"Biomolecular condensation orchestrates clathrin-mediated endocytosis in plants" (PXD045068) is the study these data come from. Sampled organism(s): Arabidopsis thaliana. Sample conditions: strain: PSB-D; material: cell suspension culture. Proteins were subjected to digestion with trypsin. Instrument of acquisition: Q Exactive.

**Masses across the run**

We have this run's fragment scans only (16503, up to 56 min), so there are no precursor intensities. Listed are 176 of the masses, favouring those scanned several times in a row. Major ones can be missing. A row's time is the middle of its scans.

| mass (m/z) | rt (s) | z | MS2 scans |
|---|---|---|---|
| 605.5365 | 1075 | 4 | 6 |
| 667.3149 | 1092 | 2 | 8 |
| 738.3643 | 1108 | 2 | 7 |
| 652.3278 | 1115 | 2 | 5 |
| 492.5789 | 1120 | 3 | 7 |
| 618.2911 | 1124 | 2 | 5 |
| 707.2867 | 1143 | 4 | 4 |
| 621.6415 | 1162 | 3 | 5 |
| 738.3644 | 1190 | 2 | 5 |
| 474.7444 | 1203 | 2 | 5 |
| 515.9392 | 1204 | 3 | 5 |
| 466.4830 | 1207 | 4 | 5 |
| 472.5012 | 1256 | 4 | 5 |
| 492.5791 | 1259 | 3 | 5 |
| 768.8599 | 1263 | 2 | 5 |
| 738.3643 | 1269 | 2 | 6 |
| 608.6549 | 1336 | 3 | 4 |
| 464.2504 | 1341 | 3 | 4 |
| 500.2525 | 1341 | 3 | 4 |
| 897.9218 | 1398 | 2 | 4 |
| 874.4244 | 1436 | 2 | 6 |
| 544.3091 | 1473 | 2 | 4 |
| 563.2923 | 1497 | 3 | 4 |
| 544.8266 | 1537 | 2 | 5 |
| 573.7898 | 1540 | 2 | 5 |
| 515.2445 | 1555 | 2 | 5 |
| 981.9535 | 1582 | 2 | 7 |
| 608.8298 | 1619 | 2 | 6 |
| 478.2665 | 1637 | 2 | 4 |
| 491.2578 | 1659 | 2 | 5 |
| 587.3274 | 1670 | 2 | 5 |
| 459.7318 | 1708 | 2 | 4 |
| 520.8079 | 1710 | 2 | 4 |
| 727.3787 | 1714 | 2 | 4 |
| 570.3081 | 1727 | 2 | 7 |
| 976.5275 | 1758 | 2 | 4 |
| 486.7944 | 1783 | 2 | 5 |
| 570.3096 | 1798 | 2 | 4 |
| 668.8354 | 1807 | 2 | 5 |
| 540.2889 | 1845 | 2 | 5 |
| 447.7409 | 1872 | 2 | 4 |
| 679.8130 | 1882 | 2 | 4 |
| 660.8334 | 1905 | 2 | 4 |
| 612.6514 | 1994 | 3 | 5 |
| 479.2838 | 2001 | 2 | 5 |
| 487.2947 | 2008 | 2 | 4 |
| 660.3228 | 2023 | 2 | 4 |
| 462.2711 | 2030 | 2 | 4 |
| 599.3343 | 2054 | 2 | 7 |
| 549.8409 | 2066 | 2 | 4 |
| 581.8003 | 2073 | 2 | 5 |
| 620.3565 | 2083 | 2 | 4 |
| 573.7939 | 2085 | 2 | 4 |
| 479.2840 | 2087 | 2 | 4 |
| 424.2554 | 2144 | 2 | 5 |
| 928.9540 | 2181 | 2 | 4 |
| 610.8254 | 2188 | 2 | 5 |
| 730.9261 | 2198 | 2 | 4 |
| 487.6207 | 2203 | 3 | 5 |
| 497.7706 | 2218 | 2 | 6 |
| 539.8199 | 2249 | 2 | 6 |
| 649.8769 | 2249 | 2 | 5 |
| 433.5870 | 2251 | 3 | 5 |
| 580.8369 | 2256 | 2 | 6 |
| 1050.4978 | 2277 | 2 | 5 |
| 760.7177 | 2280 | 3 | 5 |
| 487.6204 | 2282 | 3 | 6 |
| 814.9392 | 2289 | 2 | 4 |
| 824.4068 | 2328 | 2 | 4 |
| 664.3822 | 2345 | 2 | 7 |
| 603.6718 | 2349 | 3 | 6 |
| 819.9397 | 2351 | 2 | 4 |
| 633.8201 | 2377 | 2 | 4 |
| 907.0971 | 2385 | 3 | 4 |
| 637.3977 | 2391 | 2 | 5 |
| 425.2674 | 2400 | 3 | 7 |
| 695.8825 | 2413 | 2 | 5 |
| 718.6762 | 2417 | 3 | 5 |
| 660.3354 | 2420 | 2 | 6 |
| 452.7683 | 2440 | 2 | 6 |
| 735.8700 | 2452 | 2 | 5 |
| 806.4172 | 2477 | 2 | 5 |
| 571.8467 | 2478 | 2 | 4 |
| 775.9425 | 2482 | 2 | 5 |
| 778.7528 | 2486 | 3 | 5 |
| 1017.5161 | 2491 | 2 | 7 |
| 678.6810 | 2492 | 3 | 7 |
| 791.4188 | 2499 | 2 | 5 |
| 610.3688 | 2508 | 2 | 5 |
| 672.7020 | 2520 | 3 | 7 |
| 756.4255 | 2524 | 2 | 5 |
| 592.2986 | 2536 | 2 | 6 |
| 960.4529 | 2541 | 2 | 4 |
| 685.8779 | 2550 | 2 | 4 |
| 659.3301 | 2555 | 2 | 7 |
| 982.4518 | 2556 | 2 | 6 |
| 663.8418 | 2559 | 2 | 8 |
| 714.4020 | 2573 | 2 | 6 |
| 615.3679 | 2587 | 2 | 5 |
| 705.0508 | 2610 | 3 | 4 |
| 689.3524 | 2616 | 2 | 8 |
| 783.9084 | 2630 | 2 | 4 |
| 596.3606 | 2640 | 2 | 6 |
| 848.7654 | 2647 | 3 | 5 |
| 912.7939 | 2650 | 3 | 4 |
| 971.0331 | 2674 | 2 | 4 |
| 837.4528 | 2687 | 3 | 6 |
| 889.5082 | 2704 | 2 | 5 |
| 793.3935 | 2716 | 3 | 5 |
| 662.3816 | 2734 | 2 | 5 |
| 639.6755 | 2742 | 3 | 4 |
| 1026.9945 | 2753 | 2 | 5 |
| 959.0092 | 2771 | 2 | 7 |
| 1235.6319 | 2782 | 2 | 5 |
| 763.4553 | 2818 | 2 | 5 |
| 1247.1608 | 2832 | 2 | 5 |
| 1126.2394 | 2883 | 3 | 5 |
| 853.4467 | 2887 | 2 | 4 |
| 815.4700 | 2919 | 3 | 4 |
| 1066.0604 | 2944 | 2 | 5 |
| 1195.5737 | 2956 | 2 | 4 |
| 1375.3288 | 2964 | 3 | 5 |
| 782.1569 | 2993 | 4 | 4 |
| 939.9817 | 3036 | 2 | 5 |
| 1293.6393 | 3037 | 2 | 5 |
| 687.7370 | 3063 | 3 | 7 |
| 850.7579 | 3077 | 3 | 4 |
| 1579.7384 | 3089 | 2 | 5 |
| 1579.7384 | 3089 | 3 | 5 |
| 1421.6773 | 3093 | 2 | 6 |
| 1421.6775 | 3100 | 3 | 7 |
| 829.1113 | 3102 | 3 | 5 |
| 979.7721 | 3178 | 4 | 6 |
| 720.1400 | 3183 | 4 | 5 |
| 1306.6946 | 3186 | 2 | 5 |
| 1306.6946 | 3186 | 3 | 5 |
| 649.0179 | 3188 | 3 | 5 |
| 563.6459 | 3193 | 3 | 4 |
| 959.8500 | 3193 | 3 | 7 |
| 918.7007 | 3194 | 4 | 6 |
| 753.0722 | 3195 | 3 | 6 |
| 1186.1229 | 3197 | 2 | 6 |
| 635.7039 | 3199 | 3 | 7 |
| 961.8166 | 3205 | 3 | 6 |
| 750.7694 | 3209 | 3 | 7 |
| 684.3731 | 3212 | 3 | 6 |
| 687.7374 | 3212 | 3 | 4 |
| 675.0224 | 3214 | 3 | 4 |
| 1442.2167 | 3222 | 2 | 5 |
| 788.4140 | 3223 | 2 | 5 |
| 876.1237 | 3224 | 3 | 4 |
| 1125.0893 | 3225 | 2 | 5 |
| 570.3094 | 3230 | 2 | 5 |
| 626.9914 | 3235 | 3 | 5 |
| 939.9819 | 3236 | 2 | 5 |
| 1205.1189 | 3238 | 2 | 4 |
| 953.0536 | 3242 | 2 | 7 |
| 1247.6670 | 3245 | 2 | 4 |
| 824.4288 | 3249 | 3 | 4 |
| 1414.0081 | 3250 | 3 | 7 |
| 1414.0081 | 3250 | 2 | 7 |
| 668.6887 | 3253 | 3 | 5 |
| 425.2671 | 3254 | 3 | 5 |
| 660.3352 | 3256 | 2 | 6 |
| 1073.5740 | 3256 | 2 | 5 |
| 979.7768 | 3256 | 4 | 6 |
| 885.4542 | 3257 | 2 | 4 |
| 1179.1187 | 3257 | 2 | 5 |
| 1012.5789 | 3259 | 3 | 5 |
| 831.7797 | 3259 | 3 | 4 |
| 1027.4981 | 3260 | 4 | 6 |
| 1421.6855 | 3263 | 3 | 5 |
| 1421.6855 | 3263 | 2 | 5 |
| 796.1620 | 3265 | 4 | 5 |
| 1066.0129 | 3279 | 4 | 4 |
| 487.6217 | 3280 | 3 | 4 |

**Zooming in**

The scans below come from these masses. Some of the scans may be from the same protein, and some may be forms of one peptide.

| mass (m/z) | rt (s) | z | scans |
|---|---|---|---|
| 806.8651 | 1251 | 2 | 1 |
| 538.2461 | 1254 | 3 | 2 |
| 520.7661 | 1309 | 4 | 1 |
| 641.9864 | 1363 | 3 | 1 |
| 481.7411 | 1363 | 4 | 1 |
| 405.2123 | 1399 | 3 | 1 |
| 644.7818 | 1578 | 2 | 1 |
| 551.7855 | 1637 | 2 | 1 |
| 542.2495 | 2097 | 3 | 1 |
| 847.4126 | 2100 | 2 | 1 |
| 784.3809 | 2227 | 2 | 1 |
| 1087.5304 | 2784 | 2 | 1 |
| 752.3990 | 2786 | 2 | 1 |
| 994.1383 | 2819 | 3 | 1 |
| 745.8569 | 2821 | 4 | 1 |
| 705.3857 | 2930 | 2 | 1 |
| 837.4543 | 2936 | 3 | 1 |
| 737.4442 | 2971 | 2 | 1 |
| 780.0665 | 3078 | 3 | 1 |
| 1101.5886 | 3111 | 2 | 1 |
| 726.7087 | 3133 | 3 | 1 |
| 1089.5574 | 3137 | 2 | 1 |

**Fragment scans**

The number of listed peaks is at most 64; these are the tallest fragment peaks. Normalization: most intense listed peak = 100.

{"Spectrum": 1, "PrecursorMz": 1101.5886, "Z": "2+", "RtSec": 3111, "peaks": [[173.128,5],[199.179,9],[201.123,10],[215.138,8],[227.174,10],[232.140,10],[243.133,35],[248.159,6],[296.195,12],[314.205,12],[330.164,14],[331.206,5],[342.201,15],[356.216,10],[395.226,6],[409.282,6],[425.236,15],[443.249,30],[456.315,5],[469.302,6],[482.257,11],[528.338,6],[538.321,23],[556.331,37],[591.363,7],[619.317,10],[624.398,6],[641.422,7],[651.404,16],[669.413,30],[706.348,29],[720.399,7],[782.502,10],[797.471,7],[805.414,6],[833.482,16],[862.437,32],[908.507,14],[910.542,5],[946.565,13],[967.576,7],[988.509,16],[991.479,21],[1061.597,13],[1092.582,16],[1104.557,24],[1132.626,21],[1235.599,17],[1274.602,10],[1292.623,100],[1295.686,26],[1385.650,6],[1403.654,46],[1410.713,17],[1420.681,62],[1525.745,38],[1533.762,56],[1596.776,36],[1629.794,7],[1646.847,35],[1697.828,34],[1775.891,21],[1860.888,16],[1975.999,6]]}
Leading candidate: ILSLELLQGMLEGVSHSFTK
Assignment confidence: high
Protein: Brefeldin A-inhibited guanine nucleotide-exchange protein 5 (BIG5, F4IXW2)
What each peak is:
y2	248.159
y3	395.226
y4	482.257
y5	619.317
y6	706.348
y7	805.414
y8	862.437
y9	991.479
y10	1104.557
y11	1235.599
y12	1292.623
y13	1420.681
y14	1533.762
y15	1646.847
y16	1775.891
y18	1975.999
y18²⁺	988.509
b2	227.174
b3	314.205
b5	556.331
b6	669.413
b7	782.502
b9	967.576
y12-H2O	1274.602
y13-NH3	1403.654
b3-H2O	296.195
b4-H2O	409.282
b5-H2O	538.321
b6-H2O	651.404
a2	199.179
a5	528.338
a6	641.422
precursor-H2O²⁺	1092.582
int LS-CO	173.128
int LS	201.123
int SLE	330.164
int LEL	356.216
int LSLE	443.249
int LELL	469.302
Further peaks fit a co-eluting peptide: LEVYTADDYADILEFLVGR, 2+, precursor 1101.55. Ions: y2 232.140, b2 243.133, y3 331.206, b3 342.201, y6 720.399, y7 833.482, y8 946.565, y9 1061.597, y10 1132.626, y11 1295.686, y12 1410.713, y13 1525.745, y14 1596.776, y15 1697.828, y16 1860.888

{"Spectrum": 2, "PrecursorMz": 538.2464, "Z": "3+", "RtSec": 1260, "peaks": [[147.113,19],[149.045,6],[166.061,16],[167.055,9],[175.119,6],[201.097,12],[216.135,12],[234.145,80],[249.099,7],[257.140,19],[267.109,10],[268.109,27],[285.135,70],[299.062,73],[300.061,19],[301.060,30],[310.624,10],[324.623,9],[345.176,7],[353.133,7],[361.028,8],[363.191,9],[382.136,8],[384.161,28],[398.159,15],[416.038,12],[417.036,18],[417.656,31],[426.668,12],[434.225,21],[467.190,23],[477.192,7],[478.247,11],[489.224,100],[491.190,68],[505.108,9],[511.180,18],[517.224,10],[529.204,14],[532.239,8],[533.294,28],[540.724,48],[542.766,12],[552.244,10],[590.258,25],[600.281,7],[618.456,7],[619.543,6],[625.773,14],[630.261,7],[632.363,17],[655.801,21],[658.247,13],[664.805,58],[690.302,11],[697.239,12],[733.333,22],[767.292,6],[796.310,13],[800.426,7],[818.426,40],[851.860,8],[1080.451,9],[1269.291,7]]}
Leading candidate: FHEDEHGEVVAESK
Assignment confidence: very high
Protein: Phytochrome B (PHYB, P14713) (or a close relative)
What each peak is:
y1	147.113
y2	234.145
y3	363.191
y4	434.225
y5	533.294
y6	632.363
y8	818.426
y9²⁺	478.247
y10²⁺	542.766
y11²⁺	600.281
y12²⁺	664.805
y13²⁺	733.333
y13³⁺	489.224
b2	285.135
b4	529.204
b5	658.247
b6²⁺	398.159
b7²⁺	426.668
b8²⁺	491.190
b9²⁺	540.724
b10²⁺	590.258
b11²⁺	625.773
b12²⁺	690.302
y2-H2O	216.135
y3-H2O	345.176
y12-H2O²⁺	655.801
a2	257.140
precursor-H2O³⁺	532.239
int HE-H2O	249.099
int HE	267.109
int HED	382.136
int HEDE	511.180

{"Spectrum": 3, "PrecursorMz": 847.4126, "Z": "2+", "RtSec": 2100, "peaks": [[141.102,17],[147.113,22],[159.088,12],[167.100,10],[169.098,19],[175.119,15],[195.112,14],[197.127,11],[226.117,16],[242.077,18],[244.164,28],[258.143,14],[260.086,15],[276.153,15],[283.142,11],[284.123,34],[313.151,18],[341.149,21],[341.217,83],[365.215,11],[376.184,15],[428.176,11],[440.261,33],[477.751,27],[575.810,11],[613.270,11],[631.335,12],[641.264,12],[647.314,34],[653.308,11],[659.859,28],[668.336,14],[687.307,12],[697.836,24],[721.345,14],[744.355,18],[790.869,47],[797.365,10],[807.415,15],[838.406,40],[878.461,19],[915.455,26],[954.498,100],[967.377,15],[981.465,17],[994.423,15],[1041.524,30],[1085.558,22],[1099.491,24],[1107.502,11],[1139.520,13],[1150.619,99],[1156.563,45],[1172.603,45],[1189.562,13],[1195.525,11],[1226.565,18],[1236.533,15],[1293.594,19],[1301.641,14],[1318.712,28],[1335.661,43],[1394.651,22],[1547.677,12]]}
Leading candidate: N(+0.98)GSVYSGIFHAANVEK
Assignment confidence: moderate
Protein: Polyadenylate-binding protein-interacting protein 3 (CID3, Q8L793), if the peptide is right
What each peak is:
y1	147.113
y2	276.153
y6	631.335
y8	915.455
y10	1085.558
y11	1172.603
y12	1335.661
y12²⁺	668.336
b3	260.086
b15	1547.677
y2-H2O	258.143
b3-H2O	242.077
b4-H2O	341.149
precursor-H2O²⁺	838.406

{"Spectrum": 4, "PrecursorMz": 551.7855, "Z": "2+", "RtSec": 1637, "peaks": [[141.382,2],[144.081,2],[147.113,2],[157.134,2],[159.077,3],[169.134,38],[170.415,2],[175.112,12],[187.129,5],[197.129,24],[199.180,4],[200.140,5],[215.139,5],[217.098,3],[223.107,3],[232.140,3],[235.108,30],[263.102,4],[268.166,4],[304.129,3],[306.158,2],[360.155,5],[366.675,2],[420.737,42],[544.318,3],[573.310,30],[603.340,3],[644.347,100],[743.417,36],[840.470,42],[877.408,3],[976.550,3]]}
Leading candidate: DFPVAGNNIR
Assignment confidence: high
Protein: Polyadenylate-binding protein-interacting protein 3 (CID3, Q8L793)
What each peak is:
y5	573.310
y6	644.347
y7	743.417
y8	840.470
y8²⁺	420.737
b2	263.102
b3	360.155
a2	235.108
int PV-CO	169.134
int PV	197.129
int PVA	268.166

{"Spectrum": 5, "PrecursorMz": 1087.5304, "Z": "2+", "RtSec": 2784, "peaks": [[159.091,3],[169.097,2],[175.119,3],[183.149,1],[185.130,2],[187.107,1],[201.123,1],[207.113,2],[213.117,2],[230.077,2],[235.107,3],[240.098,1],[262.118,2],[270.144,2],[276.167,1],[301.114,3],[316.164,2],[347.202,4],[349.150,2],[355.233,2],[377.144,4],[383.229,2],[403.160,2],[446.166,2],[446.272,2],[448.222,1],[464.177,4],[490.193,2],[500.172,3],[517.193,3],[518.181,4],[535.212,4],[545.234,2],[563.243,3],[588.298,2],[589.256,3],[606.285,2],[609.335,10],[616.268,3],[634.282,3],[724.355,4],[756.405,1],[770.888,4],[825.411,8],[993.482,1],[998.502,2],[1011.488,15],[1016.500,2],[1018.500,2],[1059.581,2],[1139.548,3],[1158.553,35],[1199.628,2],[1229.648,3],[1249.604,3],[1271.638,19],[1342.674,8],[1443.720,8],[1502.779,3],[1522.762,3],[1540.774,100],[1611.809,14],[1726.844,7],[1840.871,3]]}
Leading candidate: VSFNDAPTAIFWTDYVATR
Assignment confidence: very high
Protein: Mitogen-activated protein kinase 8 (MPK8, Q9LM33) (or a close relative)
What each peak is:
y1	175.119
y2	276.167
y3	347.202
y4	446.272
y5	609.335
y6	724.355
y7	825.411
y8	1011.488
y9	1158.553
y10	1271.638
y11	1342.674
y12	1443.720
y13	1540.774
y13²⁺	770.888
y14	1611.809
y15	1726.844
y16	1840.871
b2	187.107
b4	448.222
b5	563.243
b6	634.282
b10	1016.500
y8-H2O	993.482
y13-H2O	1522.762
b2-H2O	169.097
b3-H2O	316.164
b5-H2O	545.234
b6-H2O	616.268
b10-H2O	998.502
a6	606.285
int AI	185.130
int SF-CO	207.113
int ND	230.077
int SF	235.107
int FN	262.118
int APT	270.144
int NDA	301.114
int SFN	349.150
int FND	377.144
int PTAI	383.229
int WTD	403.160
int SFND	464.177
W immonium	159.091

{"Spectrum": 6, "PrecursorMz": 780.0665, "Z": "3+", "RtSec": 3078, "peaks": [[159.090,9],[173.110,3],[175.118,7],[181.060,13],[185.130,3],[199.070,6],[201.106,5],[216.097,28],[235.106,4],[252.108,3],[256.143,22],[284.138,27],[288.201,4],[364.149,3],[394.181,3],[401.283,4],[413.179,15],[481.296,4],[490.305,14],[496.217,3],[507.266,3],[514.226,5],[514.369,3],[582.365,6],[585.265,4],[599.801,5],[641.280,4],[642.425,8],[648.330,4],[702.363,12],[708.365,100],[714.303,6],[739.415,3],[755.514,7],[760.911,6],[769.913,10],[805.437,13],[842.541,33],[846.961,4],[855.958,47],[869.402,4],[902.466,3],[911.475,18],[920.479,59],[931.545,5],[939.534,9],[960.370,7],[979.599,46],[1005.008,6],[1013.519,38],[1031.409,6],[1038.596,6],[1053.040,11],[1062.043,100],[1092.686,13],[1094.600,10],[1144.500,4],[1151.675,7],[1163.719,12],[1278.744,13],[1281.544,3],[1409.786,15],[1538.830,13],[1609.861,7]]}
Leading candidate: SQPWETAEMDAIHSLQLILR
Assignment confidence: very high
Protein: Phytochrome B (PHYB, P14713)
What each peak is:
y1	175.118
y2	288.201
y3	401.283
y4	514.369
y5	642.425
y6	755.514
y7	842.541
y8	979.599
y8²⁺	490.305
y9	1092.686
y10	1163.719
y10²⁺	582.365
y11	1278.744
y12	1409.786
y13	1538.830
y13²⁺	769.913
y14	1609.861
y14²⁺	805.437
y15²⁺	855.958
y16²⁺	920.479
y17²⁺	1013.519
y18²⁺	1062.043
y18³⁺	708.365
b2	216.097
y8-H2O²⁺	481.296
y13-H2O²⁺	760.911
y15-H2O²⁺	846.961
y16-H2O²⁺	911.475
y17-NH3²⁺	1005.008
y18-H2O²⁺	1053.040
b2-NH3	199.070
int PW-CO	256.143
int PW	284.138
int PWE	413.179
int PWET	514.226
int PWETA	585.265
int PWETAE	714.303
W immonium	159.090
Further peaks fit a co-eluting peptide: GGHAALPQHTIDPILAASNVIVSLQHLVSR, 4+, precursor 779.43. Ions: b3 252.108, b5 394.181, b6 507.266, y6 739.415, y8 939.534, y9 1038.596

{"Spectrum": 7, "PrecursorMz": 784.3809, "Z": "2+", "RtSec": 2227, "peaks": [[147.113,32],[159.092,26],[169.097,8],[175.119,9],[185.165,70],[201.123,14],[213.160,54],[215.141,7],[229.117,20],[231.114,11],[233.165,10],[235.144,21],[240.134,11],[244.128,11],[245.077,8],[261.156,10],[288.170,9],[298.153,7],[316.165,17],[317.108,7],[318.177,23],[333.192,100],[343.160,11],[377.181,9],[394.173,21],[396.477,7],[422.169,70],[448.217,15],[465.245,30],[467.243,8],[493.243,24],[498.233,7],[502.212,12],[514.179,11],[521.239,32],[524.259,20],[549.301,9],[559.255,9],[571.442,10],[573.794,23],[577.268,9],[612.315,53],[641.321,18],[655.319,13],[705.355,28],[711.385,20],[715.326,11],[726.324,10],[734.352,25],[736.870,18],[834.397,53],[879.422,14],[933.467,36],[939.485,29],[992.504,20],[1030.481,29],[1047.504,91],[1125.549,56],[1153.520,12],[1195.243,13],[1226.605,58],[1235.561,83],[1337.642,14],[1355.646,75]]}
Leading candidate: (-17.03)-QFYVNVEKEDWK
Assignment confidence: high
Protein: Eukaryotic initiation factor 4A-2 (TIF4A-2, P41377)
What each peak is:
y1	147.113
y2	333.192
y3	448.217
y4	577.268
y5	705.355
y6	834.397
y7	933.467
y7²⁺	467.243
y8	1047.504
y8²⁺	524.259
y9²⁺	573.794
y10²⁺	655.319
b3	422.169
b4	521.239
b6	734.352
b10	1235.561
y2-NH3	316.165
y4-H2O	559.255
y8-NH3	1030.481
a2	231.114
a3	394.173
a4	493.243
int VE-CO	201.123
int VE	229.117
int ED	245.077
int NVE	343.160
int YVN	377.181
int EKED	502.212
W immonium	159.092
Further peaks fit a co-eluting peptide: IVETGEDIVFFGNK, 2+, precursor 784.40. Ions: b2 213.160, y2 261.156, y3 318.177, y4 465.245, y5 612.315, y6 711.385, y10 1125.549, y11 1226.605, y12 1355.646

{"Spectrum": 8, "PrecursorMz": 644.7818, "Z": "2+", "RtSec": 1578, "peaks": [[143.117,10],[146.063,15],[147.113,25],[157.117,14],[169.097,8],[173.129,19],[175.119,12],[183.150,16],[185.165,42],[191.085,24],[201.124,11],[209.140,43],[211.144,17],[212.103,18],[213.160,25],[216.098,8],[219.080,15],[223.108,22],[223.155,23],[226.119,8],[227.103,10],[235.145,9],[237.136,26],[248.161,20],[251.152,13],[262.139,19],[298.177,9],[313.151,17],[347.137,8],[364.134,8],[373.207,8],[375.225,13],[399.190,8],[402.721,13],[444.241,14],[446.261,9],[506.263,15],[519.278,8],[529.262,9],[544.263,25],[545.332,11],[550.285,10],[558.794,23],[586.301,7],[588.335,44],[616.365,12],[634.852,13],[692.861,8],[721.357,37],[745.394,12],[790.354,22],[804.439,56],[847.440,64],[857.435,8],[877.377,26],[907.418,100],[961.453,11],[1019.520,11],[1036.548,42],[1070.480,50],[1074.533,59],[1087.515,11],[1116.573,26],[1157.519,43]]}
Leading candidate: MSYGESQMLDK
Assignment confidence: very high
Protein: V-type proton ATPase subunit d1 (VHA-d1, Q9LJI5) (or a close relative)
What each peak is:
y1	147.113
y2	262.139
y3	375.225
y4	506.263
y6	721.357
y8	907.418
y9	1070.480
y10	1157.519
b2	219.080
b3-H2O	364.134
a2	191.085
int SQM	347.137

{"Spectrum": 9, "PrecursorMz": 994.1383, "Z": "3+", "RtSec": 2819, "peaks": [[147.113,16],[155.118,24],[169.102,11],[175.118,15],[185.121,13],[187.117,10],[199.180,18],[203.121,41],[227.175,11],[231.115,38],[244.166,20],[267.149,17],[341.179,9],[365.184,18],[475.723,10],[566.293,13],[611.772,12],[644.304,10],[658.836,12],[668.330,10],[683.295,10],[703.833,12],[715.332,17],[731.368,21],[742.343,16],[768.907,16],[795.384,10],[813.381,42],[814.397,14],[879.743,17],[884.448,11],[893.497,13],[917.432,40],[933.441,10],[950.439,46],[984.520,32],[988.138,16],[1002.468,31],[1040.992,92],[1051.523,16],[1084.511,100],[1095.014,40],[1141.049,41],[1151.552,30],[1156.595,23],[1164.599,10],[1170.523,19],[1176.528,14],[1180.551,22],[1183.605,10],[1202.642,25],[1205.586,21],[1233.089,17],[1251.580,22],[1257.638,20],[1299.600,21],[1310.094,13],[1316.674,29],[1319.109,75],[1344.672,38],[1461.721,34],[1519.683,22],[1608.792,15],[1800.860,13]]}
Leading candidate: VMIGDYLGQHEEFPLAVMHAYVDSMK
Assignment confidence: very high
Protein: Brefeldin A-inhibited guanine nucleotide-exchange protein 5 (BIG5, F4IXW2)
What each peak is:
y1	147.113
y3	365.184
y6	742.343
y7	813.381
y8	950.439
y8²⁺	475.723
y10	1180.551
y11	1251.580
y13	1461.721
y13²⁺	731.368
y14	1608.792
y17²⁺	1002.468
y19²⁺	1095.014
y20²⁺	1151.552
y21²⁺	1233.089
y23²⁺	1319.109
y23³⁺	879.743
y24³⁺	917.432
b2	231.115
b13	1519.683
b16	1800.860
b19²⁺	1084.511
y23-H2O²⁺	1310.094
b23-H2O²⁺	1299.600
a2	203.121
precursor-H2O³⁺	988.138

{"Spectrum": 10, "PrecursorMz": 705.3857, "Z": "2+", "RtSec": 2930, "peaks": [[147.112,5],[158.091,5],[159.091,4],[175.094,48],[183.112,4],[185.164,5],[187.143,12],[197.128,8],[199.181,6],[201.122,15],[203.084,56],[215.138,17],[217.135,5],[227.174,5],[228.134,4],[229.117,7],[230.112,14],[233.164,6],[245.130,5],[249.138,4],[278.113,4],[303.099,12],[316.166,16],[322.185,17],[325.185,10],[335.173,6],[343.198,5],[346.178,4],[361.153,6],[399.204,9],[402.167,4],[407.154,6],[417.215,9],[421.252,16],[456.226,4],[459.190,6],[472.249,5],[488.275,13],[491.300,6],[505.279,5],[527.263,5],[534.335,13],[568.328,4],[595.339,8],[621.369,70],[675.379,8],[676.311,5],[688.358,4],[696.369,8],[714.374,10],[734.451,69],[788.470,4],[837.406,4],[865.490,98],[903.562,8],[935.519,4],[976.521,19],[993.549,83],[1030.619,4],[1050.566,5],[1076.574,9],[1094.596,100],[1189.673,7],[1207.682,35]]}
Leading candidate: AMLTQMISIVFR
Assignment confidence: very high
Protein: Brefeldin A-inhibited guanine nucleotide-exchange protein 5 (BIG5, F4IXW2)
What each peak is:
y2	322.185
y3	421.252
y4	534.335
y5	621.369
y6	734.451
y7	865.490
y8	993.549
y9	1094.596
y10	1207.682
b2	203.084
b3	316.166
b4	417.215
b6	676.311
y1-NH3	158.091
y8-NH3	976.521
y8-H2O²⁺	488.275
y10-H2O	1189.673
y10-H2O²⁺	595.339
b4-H2O	399.204
b5-H2O	527.263
int IS-H2O	183.112
int LT-CO	187.143
int LT-H2O	197.128
int IS	201.122
int LT	215.138
int ML-CO	217.135
int TQ	230.112
int ML	245.130
int LTQ-H2O	325.185
int LTQ	343.198
int MLT	346.178
int TQM	361.153

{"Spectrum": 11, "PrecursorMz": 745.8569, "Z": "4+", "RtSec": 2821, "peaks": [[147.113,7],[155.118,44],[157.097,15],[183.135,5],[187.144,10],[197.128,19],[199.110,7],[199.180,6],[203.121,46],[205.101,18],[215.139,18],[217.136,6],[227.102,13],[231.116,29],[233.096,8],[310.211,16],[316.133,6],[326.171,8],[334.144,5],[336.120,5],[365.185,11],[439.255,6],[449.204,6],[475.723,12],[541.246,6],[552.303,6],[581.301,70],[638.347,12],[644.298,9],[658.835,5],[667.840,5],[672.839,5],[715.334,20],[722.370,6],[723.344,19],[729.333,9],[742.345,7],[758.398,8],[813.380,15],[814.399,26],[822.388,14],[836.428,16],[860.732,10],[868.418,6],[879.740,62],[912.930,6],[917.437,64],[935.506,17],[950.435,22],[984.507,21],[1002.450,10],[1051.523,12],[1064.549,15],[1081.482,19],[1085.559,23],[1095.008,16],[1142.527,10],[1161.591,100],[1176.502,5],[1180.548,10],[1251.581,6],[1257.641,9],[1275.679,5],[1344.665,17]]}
Same neutral mass as scan 9, at another charge and at about the same time. Recurring here: that scan's y7, y8, y8²⁺, y10, y11, y19²⁺, y23³⁺ and y24³⁺.
Leading candidate: VMIGDYLGQHEEFPLAVMHAYVDSMK
Assignment confidence: very high
Protein: Brefeldin A-inhibited guanine nucleotide-exchange protein 5 (BIG5, F4IXW2)
What each peak is:
y1	147.113
y3	365.185
y6	742.345
y7	813.380
y8	950.435
y8²⁺	475.723
y9	1081.482
y9²⁺	541.246
y10	1180.548
y11	1251.581
y19²⁺	1095.008
y21³⁺	822.388
y22³⁺	860.732
y23³⁺	879.740
y24³⁺	917.437
b2	231.116
b19³⁺	723.344
a2	203.121
int GDY	336.120
int IGDY	449.204

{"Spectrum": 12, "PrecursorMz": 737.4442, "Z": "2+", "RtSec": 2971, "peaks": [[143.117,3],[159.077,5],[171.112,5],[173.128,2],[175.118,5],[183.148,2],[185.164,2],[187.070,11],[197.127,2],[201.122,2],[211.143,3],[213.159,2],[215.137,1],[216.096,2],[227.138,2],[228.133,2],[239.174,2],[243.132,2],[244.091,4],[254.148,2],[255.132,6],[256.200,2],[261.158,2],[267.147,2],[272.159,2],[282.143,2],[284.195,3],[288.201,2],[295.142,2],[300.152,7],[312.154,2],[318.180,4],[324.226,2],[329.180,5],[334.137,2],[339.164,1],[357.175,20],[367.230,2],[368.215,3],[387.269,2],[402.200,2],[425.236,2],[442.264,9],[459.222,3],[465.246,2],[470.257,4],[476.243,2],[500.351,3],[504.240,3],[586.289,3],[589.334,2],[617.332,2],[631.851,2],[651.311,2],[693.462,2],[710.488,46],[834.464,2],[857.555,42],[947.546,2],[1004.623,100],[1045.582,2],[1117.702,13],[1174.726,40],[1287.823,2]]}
Leading candidate: GEIGIFFPIIVLR
Assignment confidence: very high
Protein: Brefeldin A-inhibited guanine nucleotide-exchange protein 5 (BIG5, F4IXW2)
What each peak is:
y1	175.118
y2	288.201
y3	387.269
y4	500.351
y6	710.488
y7	857.555
y8	1004.623
y9	1117.702
y10	1174.726
b2	187.070
b3	300.152
b4	357.175
b5	470.257
b6	617.332
y6-NH3	693.462
b3-H2O	282.143
b4-H2O	339.164
a2	159.077
a3	272.159
a4	329.180
a5	442.264
a6	589.334
int IG-CO	143.117
int IG	171.112
int PI-CO	183.148
int IV-CO	185.164
int PI	211.143
int IV	213.159
int EI-CO	215.137
int EI	243.132
int IF	261.158
int FF-CO	267.147
int IGI	284.195
int FF	295.142
int GIF	318.180
int PII	324.226
int GIFF	465.246

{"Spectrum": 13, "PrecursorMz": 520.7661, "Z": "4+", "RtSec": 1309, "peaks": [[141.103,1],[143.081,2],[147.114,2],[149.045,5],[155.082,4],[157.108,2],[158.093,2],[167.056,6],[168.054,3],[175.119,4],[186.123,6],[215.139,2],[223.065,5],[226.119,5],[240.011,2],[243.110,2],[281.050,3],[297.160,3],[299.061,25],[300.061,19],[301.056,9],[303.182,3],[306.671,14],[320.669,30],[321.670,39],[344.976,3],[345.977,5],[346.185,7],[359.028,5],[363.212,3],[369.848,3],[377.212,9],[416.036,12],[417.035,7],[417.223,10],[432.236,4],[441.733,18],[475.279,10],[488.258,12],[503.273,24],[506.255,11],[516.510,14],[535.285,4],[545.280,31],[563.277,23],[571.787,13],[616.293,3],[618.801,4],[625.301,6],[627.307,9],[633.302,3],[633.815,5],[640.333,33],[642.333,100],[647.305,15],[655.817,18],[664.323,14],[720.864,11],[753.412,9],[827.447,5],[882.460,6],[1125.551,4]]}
Leading candidate: RQFAHLEENQGKPGAAGGGR
Assignment confidence: very high
Protein: Mitogen-activated protein kinase 8 (MPK8, Q9LM33)
What each peak is:
y1	175.119
y4	346.185
y5	417.223
y6	488.258
y7	545.280
y8	642.333
y8²⁺	321.670
y10	827.447
y12²⁺	535.285
y14²⁺	664.323
y15²⁺	720.864
b3	432.236
b4	503.273
b5	640.333
b5²⁺	320.669
b6	753.412
b6²⁺	377.212
b7	882.460
b7²⁺	441.733
b8²⁺	506.255
b9	1125.551
b9²⁺	563.277
b10²⁺	627.307
b11²⁺	655.817
y1-H2O	157.108
y1-NH3	158.093
y8-NH3	625.301
b11-NH3²⁺	647.305
a4	475.279
precursor-NH3⁴⁺	516.510
int AA	143.081
int PG	155.082
int GK	186.123
int PGA	226.119
int NQ	243.110

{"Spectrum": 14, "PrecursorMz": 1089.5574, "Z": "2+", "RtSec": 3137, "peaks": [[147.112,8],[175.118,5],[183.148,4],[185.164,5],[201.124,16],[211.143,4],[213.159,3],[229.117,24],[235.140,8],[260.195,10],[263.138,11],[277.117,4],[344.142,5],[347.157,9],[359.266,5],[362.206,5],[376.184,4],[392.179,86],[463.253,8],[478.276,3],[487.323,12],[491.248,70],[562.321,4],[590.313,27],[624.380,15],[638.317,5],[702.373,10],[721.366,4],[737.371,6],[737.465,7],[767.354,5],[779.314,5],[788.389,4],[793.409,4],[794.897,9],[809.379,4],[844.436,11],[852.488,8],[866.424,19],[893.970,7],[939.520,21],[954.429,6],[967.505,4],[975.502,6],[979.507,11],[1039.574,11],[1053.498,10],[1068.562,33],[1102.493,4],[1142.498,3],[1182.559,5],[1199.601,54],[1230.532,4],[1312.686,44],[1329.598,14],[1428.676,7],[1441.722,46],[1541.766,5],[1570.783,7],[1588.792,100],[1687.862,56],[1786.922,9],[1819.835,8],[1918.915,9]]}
Leading candidate: DIYVVFELMESDLHQVIK
Assignment confidence: very high
Protein: Mitogen-activated protein kinase 8 (MPK8, Q9LM33) (or a close relative)
What each peak is:
y1	147.112
y2	260.195
y3	359.266
y4	487.323
y5	624.380
y6	737.465
y7	852.488
y8	939.520
y9	1068.562
y10	1199.601
y11	1312.686
y12	1441.722
y12²⁺	721.366
y13	1588.792
y13²⁺	794.897
y14	1687.862
y14²⁺	844.436
y15	1786.922
y15²⁺	893.970
y16²⁺	975.502
b2	229.117
b3	392.179
b4	491.248
b5	590.313
b7	866.424
b8	979.507
b15	1819.835
b16	1918.915
y13-H2O	1570.783
a2	201.124
a4	463.253
a5	562.321
int VI-CO	185.164
int VI	213.159
int YV-CO	235.140
int YV	263.138
int FE	277.117
int YVV	362.206
int VFE	376.184
int LHQV	478.276

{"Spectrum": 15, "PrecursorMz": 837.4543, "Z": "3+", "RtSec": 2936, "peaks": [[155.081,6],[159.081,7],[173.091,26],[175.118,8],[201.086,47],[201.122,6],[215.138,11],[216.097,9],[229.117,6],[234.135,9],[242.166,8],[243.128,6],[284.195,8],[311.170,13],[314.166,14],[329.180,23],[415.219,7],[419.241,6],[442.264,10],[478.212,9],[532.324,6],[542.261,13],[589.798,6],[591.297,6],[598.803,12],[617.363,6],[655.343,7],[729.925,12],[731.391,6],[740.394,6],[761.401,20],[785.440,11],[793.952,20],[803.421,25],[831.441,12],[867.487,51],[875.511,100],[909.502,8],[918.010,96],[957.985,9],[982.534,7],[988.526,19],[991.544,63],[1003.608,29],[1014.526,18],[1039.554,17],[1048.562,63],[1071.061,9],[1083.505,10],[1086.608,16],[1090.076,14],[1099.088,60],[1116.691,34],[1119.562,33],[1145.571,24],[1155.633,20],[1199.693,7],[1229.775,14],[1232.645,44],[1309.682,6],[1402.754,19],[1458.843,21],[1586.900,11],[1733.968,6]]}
Leading candidate: AELTNFTFQNDILKPFVIIMR
Assignment confidence: very high
Protein: Brefeldin A-inhibited guanine nucleotide-exchange protein 5 (BIG5, F4IXW2)
What each peak is:
y1	175.118
y3	419.241
y4	532.324
y7	875.511
y8	1003.608
y9	1116.691
y10	1229.775
y12	1458.843
y12²⁺	729.925
y13	1586.900
y13²⁺	793.952
y14	1733.968
y14²⁺	867.487
y15²⁺	918.010
y16²⁺	991.544
y17²⁺	1048.562
y18²⁺	1099.088
y19²⁺	1155.633
b2	201.086
b3	314.166
b4	415.219
y13-NH3²⁺	785.440
y15-NH3²⁺	909.502
y16-H2O²⁺	982.534
y17-H2O²⁺	1039.554
y18-H2O²⁺	1090.076
a2	173.091
precursor-H2O³⁺	831.441
int DI-CO	201.122
int LT	215.138
int TN	216.097
int DI	229.117
int LTN-H2O	311.170
int LTN	329.180

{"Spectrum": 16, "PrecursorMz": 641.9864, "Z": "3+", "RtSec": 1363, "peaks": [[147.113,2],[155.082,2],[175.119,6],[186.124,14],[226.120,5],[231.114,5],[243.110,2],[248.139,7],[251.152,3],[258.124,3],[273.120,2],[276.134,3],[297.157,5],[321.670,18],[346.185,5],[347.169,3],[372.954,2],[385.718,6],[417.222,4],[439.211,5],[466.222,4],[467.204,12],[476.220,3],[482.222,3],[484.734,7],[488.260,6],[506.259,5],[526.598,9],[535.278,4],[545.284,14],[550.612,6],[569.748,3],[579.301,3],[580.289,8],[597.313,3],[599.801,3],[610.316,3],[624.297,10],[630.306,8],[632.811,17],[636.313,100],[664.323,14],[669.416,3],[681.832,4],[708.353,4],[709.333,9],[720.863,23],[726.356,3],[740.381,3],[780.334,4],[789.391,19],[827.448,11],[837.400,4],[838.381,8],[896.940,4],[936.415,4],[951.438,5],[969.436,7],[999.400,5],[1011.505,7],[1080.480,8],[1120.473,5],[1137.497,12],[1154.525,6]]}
Relative to scan 13, this peptide measures about 156.10 Da lighter. Recurring here: scan 13's y5, y6, y7, y8²⁺, y10, y12²⁺, y14²⁺ and y15²⁺. Shifted by that mass: that scan's b3 to 276.134 (b2 here), b4 to 347.169 (b3 here), b6 to 597.313 (b5 here), b7 to 726.356 (b6 here), b9 to 969.436 (b8 here).
Leading candidate: QFAHLEENQGKPGAAGGGR
Assignment confidence: very high
Protein: Mitogen-activated protein kinase 8 (MPK8, Q9LM33)
What each peak is:
y1	175.119
y4	346.185
y5	417.222
y6	488.260
y7	545.284
y8²⁺	321.670
y9²⁺	385.718
y10	827.448
y12²⁺	535.278
y13²⁺	599.801
y14²⁺	664.323
y15²⁺	720.863
y16²⁺	789.391
y16³⁺	526.598
b2	276.134
b3	347.169
b5	597.313
b6	726.356
b8	969.436
b10	1154.525
b2-H2O	258.124
b4-H2O	466.222
b4-NH3	467.204
b5-H2O	579.301
b5-NH3	580.289
b6-H2O	708.353
b6-NH3	709.333
b7-H2O	837.400
b7-NH3	838.381
b8-H2O	951.438
b8-H2O²⁺	476.220
b9-NH3	1080.480
b10-NH3	1137.497
b11-H2O²⁺	632.811
b12-NH3²⁺	681.832
a2	248.139
precursor-NH3³⁺	636.313
int PG	155.082
int GK	186.124
int PGA	226.120
int NQ	243.110
int HL	251.152
int PGAA	297.157

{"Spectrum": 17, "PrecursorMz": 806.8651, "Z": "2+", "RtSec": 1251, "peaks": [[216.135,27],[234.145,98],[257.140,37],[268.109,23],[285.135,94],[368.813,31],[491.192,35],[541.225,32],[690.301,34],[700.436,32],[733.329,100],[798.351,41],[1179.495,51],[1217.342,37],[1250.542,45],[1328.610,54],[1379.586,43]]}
Same neutral mass as scan 2, in a different charge state and at about the same time. The peaks in common include that scan's b2, b8²⁺, b12²⁺, y2 and y13²⁺.
Leading candidate: FHEDEHGEVVAESK
Assignment confidence: high
Protein: Phytochrome B (PHYB, P14713) (or a close relative)
What each peak is:
y2	234.145
y12	1328.610
y13²⁺	733.329
b2	285.135
b8²⁺	491.192
b10	1179.495
b11	1250.542
b12	1379.586
b12²⁺	690.301
y2-H2O	216.135
a2	257.140
precursor-NH3²⁺	798.351

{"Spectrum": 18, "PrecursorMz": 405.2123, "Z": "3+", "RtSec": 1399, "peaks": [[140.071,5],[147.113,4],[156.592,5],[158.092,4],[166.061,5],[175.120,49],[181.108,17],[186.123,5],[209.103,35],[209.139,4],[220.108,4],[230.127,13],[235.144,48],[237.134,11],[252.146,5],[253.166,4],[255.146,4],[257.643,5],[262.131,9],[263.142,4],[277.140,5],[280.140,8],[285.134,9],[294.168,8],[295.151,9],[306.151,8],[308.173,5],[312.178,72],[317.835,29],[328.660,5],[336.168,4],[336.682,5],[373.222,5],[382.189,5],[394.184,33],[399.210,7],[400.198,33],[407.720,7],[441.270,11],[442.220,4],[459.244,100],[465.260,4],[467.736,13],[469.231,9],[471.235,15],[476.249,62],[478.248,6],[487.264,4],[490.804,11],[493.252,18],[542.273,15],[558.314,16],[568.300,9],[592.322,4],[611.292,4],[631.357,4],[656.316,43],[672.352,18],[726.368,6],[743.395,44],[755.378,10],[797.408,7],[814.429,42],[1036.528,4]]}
Leading candidate: YVHAANVFHR
Assignment confidence: very high
Protein: Mitogen-activated protein kinase 8 (MPK8, Q9LM33) (or a close relative)
What each peak is:
y1	175.120
y2	312.178
y2²⁺	156.592
y3	459.244
y3²⁺	230.127
y4	558.314
y5	672.352
y5²⁺	336.682
y6	743.395
y7	814.429
y7²⁺	407.720
y8²⁺	476.249
y8³⁺	317.835
b2	263.142
b3	400.198
b4	471.235
b5	542.273
b6	656.316
b6²⁺	328.660
b7	755.378
y1-NH3	158.092
y2-H2O	294.168
y2-NH3	295.151
y3-NH3	442.220
y6-NH3	726.368
y7-NH3	797.408
y8-NH3²⁺	467.736
b3-H2O	382.189
a2	235.144
precursor-H2O³⁺	399.210
int HA-CO	181.108
int HA	209.103
int VH-CO	209.139
int VH	237.134
int HAA	280.140
int FH	285.134
int VHA	308.173
int HAAN	394.184

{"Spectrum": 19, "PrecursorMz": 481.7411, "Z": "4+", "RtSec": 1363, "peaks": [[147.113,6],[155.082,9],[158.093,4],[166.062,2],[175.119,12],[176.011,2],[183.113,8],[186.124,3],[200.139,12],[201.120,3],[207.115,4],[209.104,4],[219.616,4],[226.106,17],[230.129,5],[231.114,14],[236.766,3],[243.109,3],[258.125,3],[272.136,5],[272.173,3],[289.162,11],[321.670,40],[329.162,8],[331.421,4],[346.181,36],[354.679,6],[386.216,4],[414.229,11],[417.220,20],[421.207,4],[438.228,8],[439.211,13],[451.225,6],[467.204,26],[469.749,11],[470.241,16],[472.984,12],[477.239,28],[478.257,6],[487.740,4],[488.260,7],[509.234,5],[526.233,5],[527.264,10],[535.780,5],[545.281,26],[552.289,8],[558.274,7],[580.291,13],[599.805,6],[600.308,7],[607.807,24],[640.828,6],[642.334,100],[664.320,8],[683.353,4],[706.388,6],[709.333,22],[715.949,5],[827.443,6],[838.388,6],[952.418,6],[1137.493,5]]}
Same neutral mass as scan 16, at another charge and at about the same time. Recurring here: that scan's y4, y5, y6, y7, y8²⁺, y10, y13²⁺ and y14²⁺.
Leading candidate: QFAHLEENQGKPGAAGGGR
Assignment confidence: very high
Protein: Mitogen-activated protein kinase 8 (MPK8, Q9LM33)
What each peak is:
y1	175.119
y3	289.162
y4	346.181
y5	417.220
y6	488.260
y7	545.281
y8	642.334
y8²⁺	321.670
y10	827.443
y10²⁺	414.229
y11²⁺	478.257
y13²⁺	599.805
y14²⁺	664.320
y1-NH3	158.093
y3-NH3	272.136
y11-NH3²⁺	469.749
b2-H2O	258.125
b3-H2O	329.162
b4-NH3	467.204
b5-NH3	580.291
b6-NH3	709.333
b6-H2O²⁺	354.679
b8-NH3	952.418
b10-NH3	1137.493
precursor-H2O⁴⁺	477.239
int PG	155.082
int GK	186.124
int AH	209.104
int NQ	243.109
int HLEE	509.234
y13²⁺+i	600.308

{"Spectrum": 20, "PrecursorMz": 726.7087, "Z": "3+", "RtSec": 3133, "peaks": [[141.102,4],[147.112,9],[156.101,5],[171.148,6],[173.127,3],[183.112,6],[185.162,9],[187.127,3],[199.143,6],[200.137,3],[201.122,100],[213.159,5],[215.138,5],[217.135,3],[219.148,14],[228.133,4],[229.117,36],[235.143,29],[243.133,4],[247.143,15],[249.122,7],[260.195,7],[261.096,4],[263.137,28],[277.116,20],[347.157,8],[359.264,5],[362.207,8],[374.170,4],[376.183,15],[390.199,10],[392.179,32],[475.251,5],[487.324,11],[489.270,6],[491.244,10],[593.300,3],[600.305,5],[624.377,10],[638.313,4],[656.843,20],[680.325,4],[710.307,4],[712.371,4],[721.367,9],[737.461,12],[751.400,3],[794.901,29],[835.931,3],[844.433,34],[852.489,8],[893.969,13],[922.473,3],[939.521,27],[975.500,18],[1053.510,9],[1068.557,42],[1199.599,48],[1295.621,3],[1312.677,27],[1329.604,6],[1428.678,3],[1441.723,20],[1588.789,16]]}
Same neutral mass as scan 14, at another charge and at about the same time. Shared peaks include that scan's y11, y12, y12²⁺, y13, y13²⁺, y14²⁺, y15²⁺ and y16²⁺.
Leading candidate: DIYVVFELMESDLHQVIK
Assignment confidence: very high
Protein: Mitogen-activated protein kinase 8 (MPK8, Q9LM33) (or a close relative)
What each peak is:
y1	147.112
y2	260.195
y3	359.264
y4	487.324
y5	624.377
y6	737.461
y7	852.489
y8	939.521
y9	1068.557
y10	1199.599
y10²⁺	600.305
y11	1312.677
y11²⁺	656.843
y12	1441.723
y12²⁺	721.367
y13	1588.789
y13²⁺	794.901
y14²⁺	844.433
y15²⁺	893.969
y16²⁺	975.500
b2	229.117
b3	392.179
b4	491.244
b3-H2O	374.170
a2	201.122
int VV-CO	171.148
int VI-CO	185.162
int VV	199.143
int QV-CO	200.137
int VI	213.159
int EL-CO	215.138
int VF-CO	219.148
int QV	228.133
int YV-CO	235.143
int EL	243.133
int VF	247.143
int FE-CO	249.122
int YV	263.137
int FE	277.116
int YVV	362.207
int VFE	376.183
int FEL	390.199
int VVFE	475.251
int VFEL	489.270

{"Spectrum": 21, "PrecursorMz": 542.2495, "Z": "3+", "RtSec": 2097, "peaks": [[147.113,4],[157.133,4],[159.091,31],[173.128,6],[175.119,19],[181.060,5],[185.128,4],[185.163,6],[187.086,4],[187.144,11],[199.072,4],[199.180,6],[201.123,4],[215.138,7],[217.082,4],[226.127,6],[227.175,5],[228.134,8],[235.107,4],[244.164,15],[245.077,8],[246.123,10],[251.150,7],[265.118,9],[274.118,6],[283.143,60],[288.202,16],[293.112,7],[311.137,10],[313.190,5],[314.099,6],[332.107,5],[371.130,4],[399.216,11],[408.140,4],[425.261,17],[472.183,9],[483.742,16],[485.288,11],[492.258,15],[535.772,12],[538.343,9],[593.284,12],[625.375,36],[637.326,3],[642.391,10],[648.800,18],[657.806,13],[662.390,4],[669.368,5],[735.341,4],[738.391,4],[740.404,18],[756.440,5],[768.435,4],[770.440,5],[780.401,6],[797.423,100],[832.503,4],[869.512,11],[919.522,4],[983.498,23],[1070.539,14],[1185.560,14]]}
Leading candidate: FYEDSWGDSLHLR
Assignment confidence: very high
Protein: Polyadenylate-binding protein-interacting protein 3 (CID3, Q8L793)
What each peak is:
y1	175.119
y2	288.202
y3	425.261
y4	538.343
y5	625.375
y5²⁺	313.190
y6	740.404
y7	797.423
y7²⁺	399.216
y8	983.498
y8²⁺	492.258
y9	1070.539
y9²⁺	535.772
y10	1185.560
y10²⁺	593.284
y11²⁺	657.806
b2	311.137
y7-NH3	780.401
y8-NH3²⁺	483.742
y11-H2O²⁺	648.800
a2	283.143
int SL-CO	173.128
int SL	201.123
int ED-CO	217.082
int ED	245.077
int SW-CO	246.123
int LH	251.150
int YE-CO	265.118
int SW	274.118
int YE	293.112
int EDS-H2O	314.099
int EDS	332.107
int YED	408.140
W immonium	159.091

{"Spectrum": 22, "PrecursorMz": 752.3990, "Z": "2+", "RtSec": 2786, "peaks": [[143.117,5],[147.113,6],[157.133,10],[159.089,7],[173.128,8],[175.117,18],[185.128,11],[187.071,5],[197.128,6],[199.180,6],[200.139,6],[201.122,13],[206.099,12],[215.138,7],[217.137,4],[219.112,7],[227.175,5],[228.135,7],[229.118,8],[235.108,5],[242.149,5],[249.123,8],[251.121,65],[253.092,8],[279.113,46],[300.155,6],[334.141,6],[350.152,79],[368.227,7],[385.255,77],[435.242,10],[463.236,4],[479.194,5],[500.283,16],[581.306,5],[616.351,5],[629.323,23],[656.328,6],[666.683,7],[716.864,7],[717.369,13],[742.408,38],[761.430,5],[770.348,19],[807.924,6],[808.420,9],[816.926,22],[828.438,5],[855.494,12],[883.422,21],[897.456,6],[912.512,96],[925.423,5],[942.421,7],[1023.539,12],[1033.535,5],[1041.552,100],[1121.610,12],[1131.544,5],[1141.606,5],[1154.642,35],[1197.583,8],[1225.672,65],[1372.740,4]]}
Leading candidate: MFAIEGLLEDPLR
Assignment confidence: very high
Protein: Auxin response factor 8 (ARF8, Q9FGV1)
What each peak is:
y1	175.117
y3	385.255
y4	500.283
y5	629.323
y6	742.408
y7	855.494
y8	912.512
y9	1041.552
y10	1154.642
y11	1225.672
y12	1372.740
b2	279.113
b3	350.152
b4	463.236
y3-NH3	368.227
y9-H2O	1023.539
a2	251.121
a4	435.242
int AI-CO	157.133
int AI	185.128
int EG	187.071
int LL-CO	199.180
int FA	219.112
int LL	227.175
int IEG	300.155

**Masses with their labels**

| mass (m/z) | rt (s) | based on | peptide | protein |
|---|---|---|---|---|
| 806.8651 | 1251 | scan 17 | FHEDEHGEVVAESK | PHYB (or a close relative) |
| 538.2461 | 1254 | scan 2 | FHEDEHGEVVAESK | PHYB (or a close relative) |
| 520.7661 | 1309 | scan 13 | RQFAHLEENQGKPGAAGGGR | MPK8 |
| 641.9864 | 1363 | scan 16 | QFAHLEENQGKPGAAGGGR | MPK8 |
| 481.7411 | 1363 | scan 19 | QFAHLEENQGKPGAAGGGR | MPK8 |
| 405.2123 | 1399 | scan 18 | YVHAANVFHR | MPK8 (or a close relative) |
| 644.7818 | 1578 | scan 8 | MSYGESQMLDK | VHA-d1 (or a close relative) |
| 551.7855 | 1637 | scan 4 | DFPVAGNNIR | CID3 |
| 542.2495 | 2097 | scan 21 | FYEDSWGDSLHLR | CID3 |
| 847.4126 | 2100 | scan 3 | N(+0.98)GSVYSGIFHAANVEK (uncertain) | CID3, if the peptide is right |
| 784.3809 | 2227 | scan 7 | (-17.03)-QFYVNVEKEDWK | TIF4A-2 |
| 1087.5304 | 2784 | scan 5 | VSFNDAPTAIFWTDYVATR | MPK8 (or a close relative) |
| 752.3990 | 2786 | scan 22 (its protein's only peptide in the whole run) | MFAIEGLLEDPLR | ARF8 (rests on one peptide) |
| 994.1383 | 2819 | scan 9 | VMIGDYLGQHEEFPLAVMHAYVDSMK | BIG5 |
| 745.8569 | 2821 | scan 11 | VMIGDYLGQHEEFPLAVMHAYVDSMK | BIG5 |
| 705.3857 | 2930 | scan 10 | AMLTQMISIVFR | BIG5 |
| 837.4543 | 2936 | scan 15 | AELTNFTFQNDILKPFVIIMR | BIG5 |
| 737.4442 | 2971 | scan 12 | GEIGIFFPIIVLR | BIG5 |
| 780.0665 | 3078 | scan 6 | SQPWETAEMDAIHSLQLILR | PHYB |
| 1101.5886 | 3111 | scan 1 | ILSLELLQGMLEGVSHSFTK | BIG5 |
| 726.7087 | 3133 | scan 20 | DIYVVFELMESDLHQVIK | MPK8 (or a close relative) |
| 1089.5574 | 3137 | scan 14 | DIYVVFELMESDLHQVIK | MPK8 (or a close relative) |

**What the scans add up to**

- Scans 1, 9, 10, 11, 12 and 15: 5 peptides of Brefeldin A-inhibited guanine nucleotide-exchange protein 5 (BIG5, F4IXW2). These scans cover residues 222-233, 363-382, 430-442, 627-652 and 1078-1098 of its 1739 residues.
- Scans 2, 6 and 17: 2 peptides of Phytochrome B (PHYB, P14713). These scans cover residues 278-291 and 596-615 of its 1172 residues. 1 of the peptides could also come from a close relative.
- Scans 4 and 21: 2 peptides of Polyadenylate-binding protein-interacting protein 3 (CID3, Q8L793). These scans cover residues 321-333 and 360-369 of its 587 residues. Scan 3 may belong here too.
- Scans 5, 13, 14, 16, 18, 19 and 20: 5 peptides of Mitogen-activated protein kinase 8 (MPK8, Q9LM33). These scans cover residues 180-197, 220-229, 254-272 and 466-485 of its 589 residues. 3 of the peptides could also come from a close relative.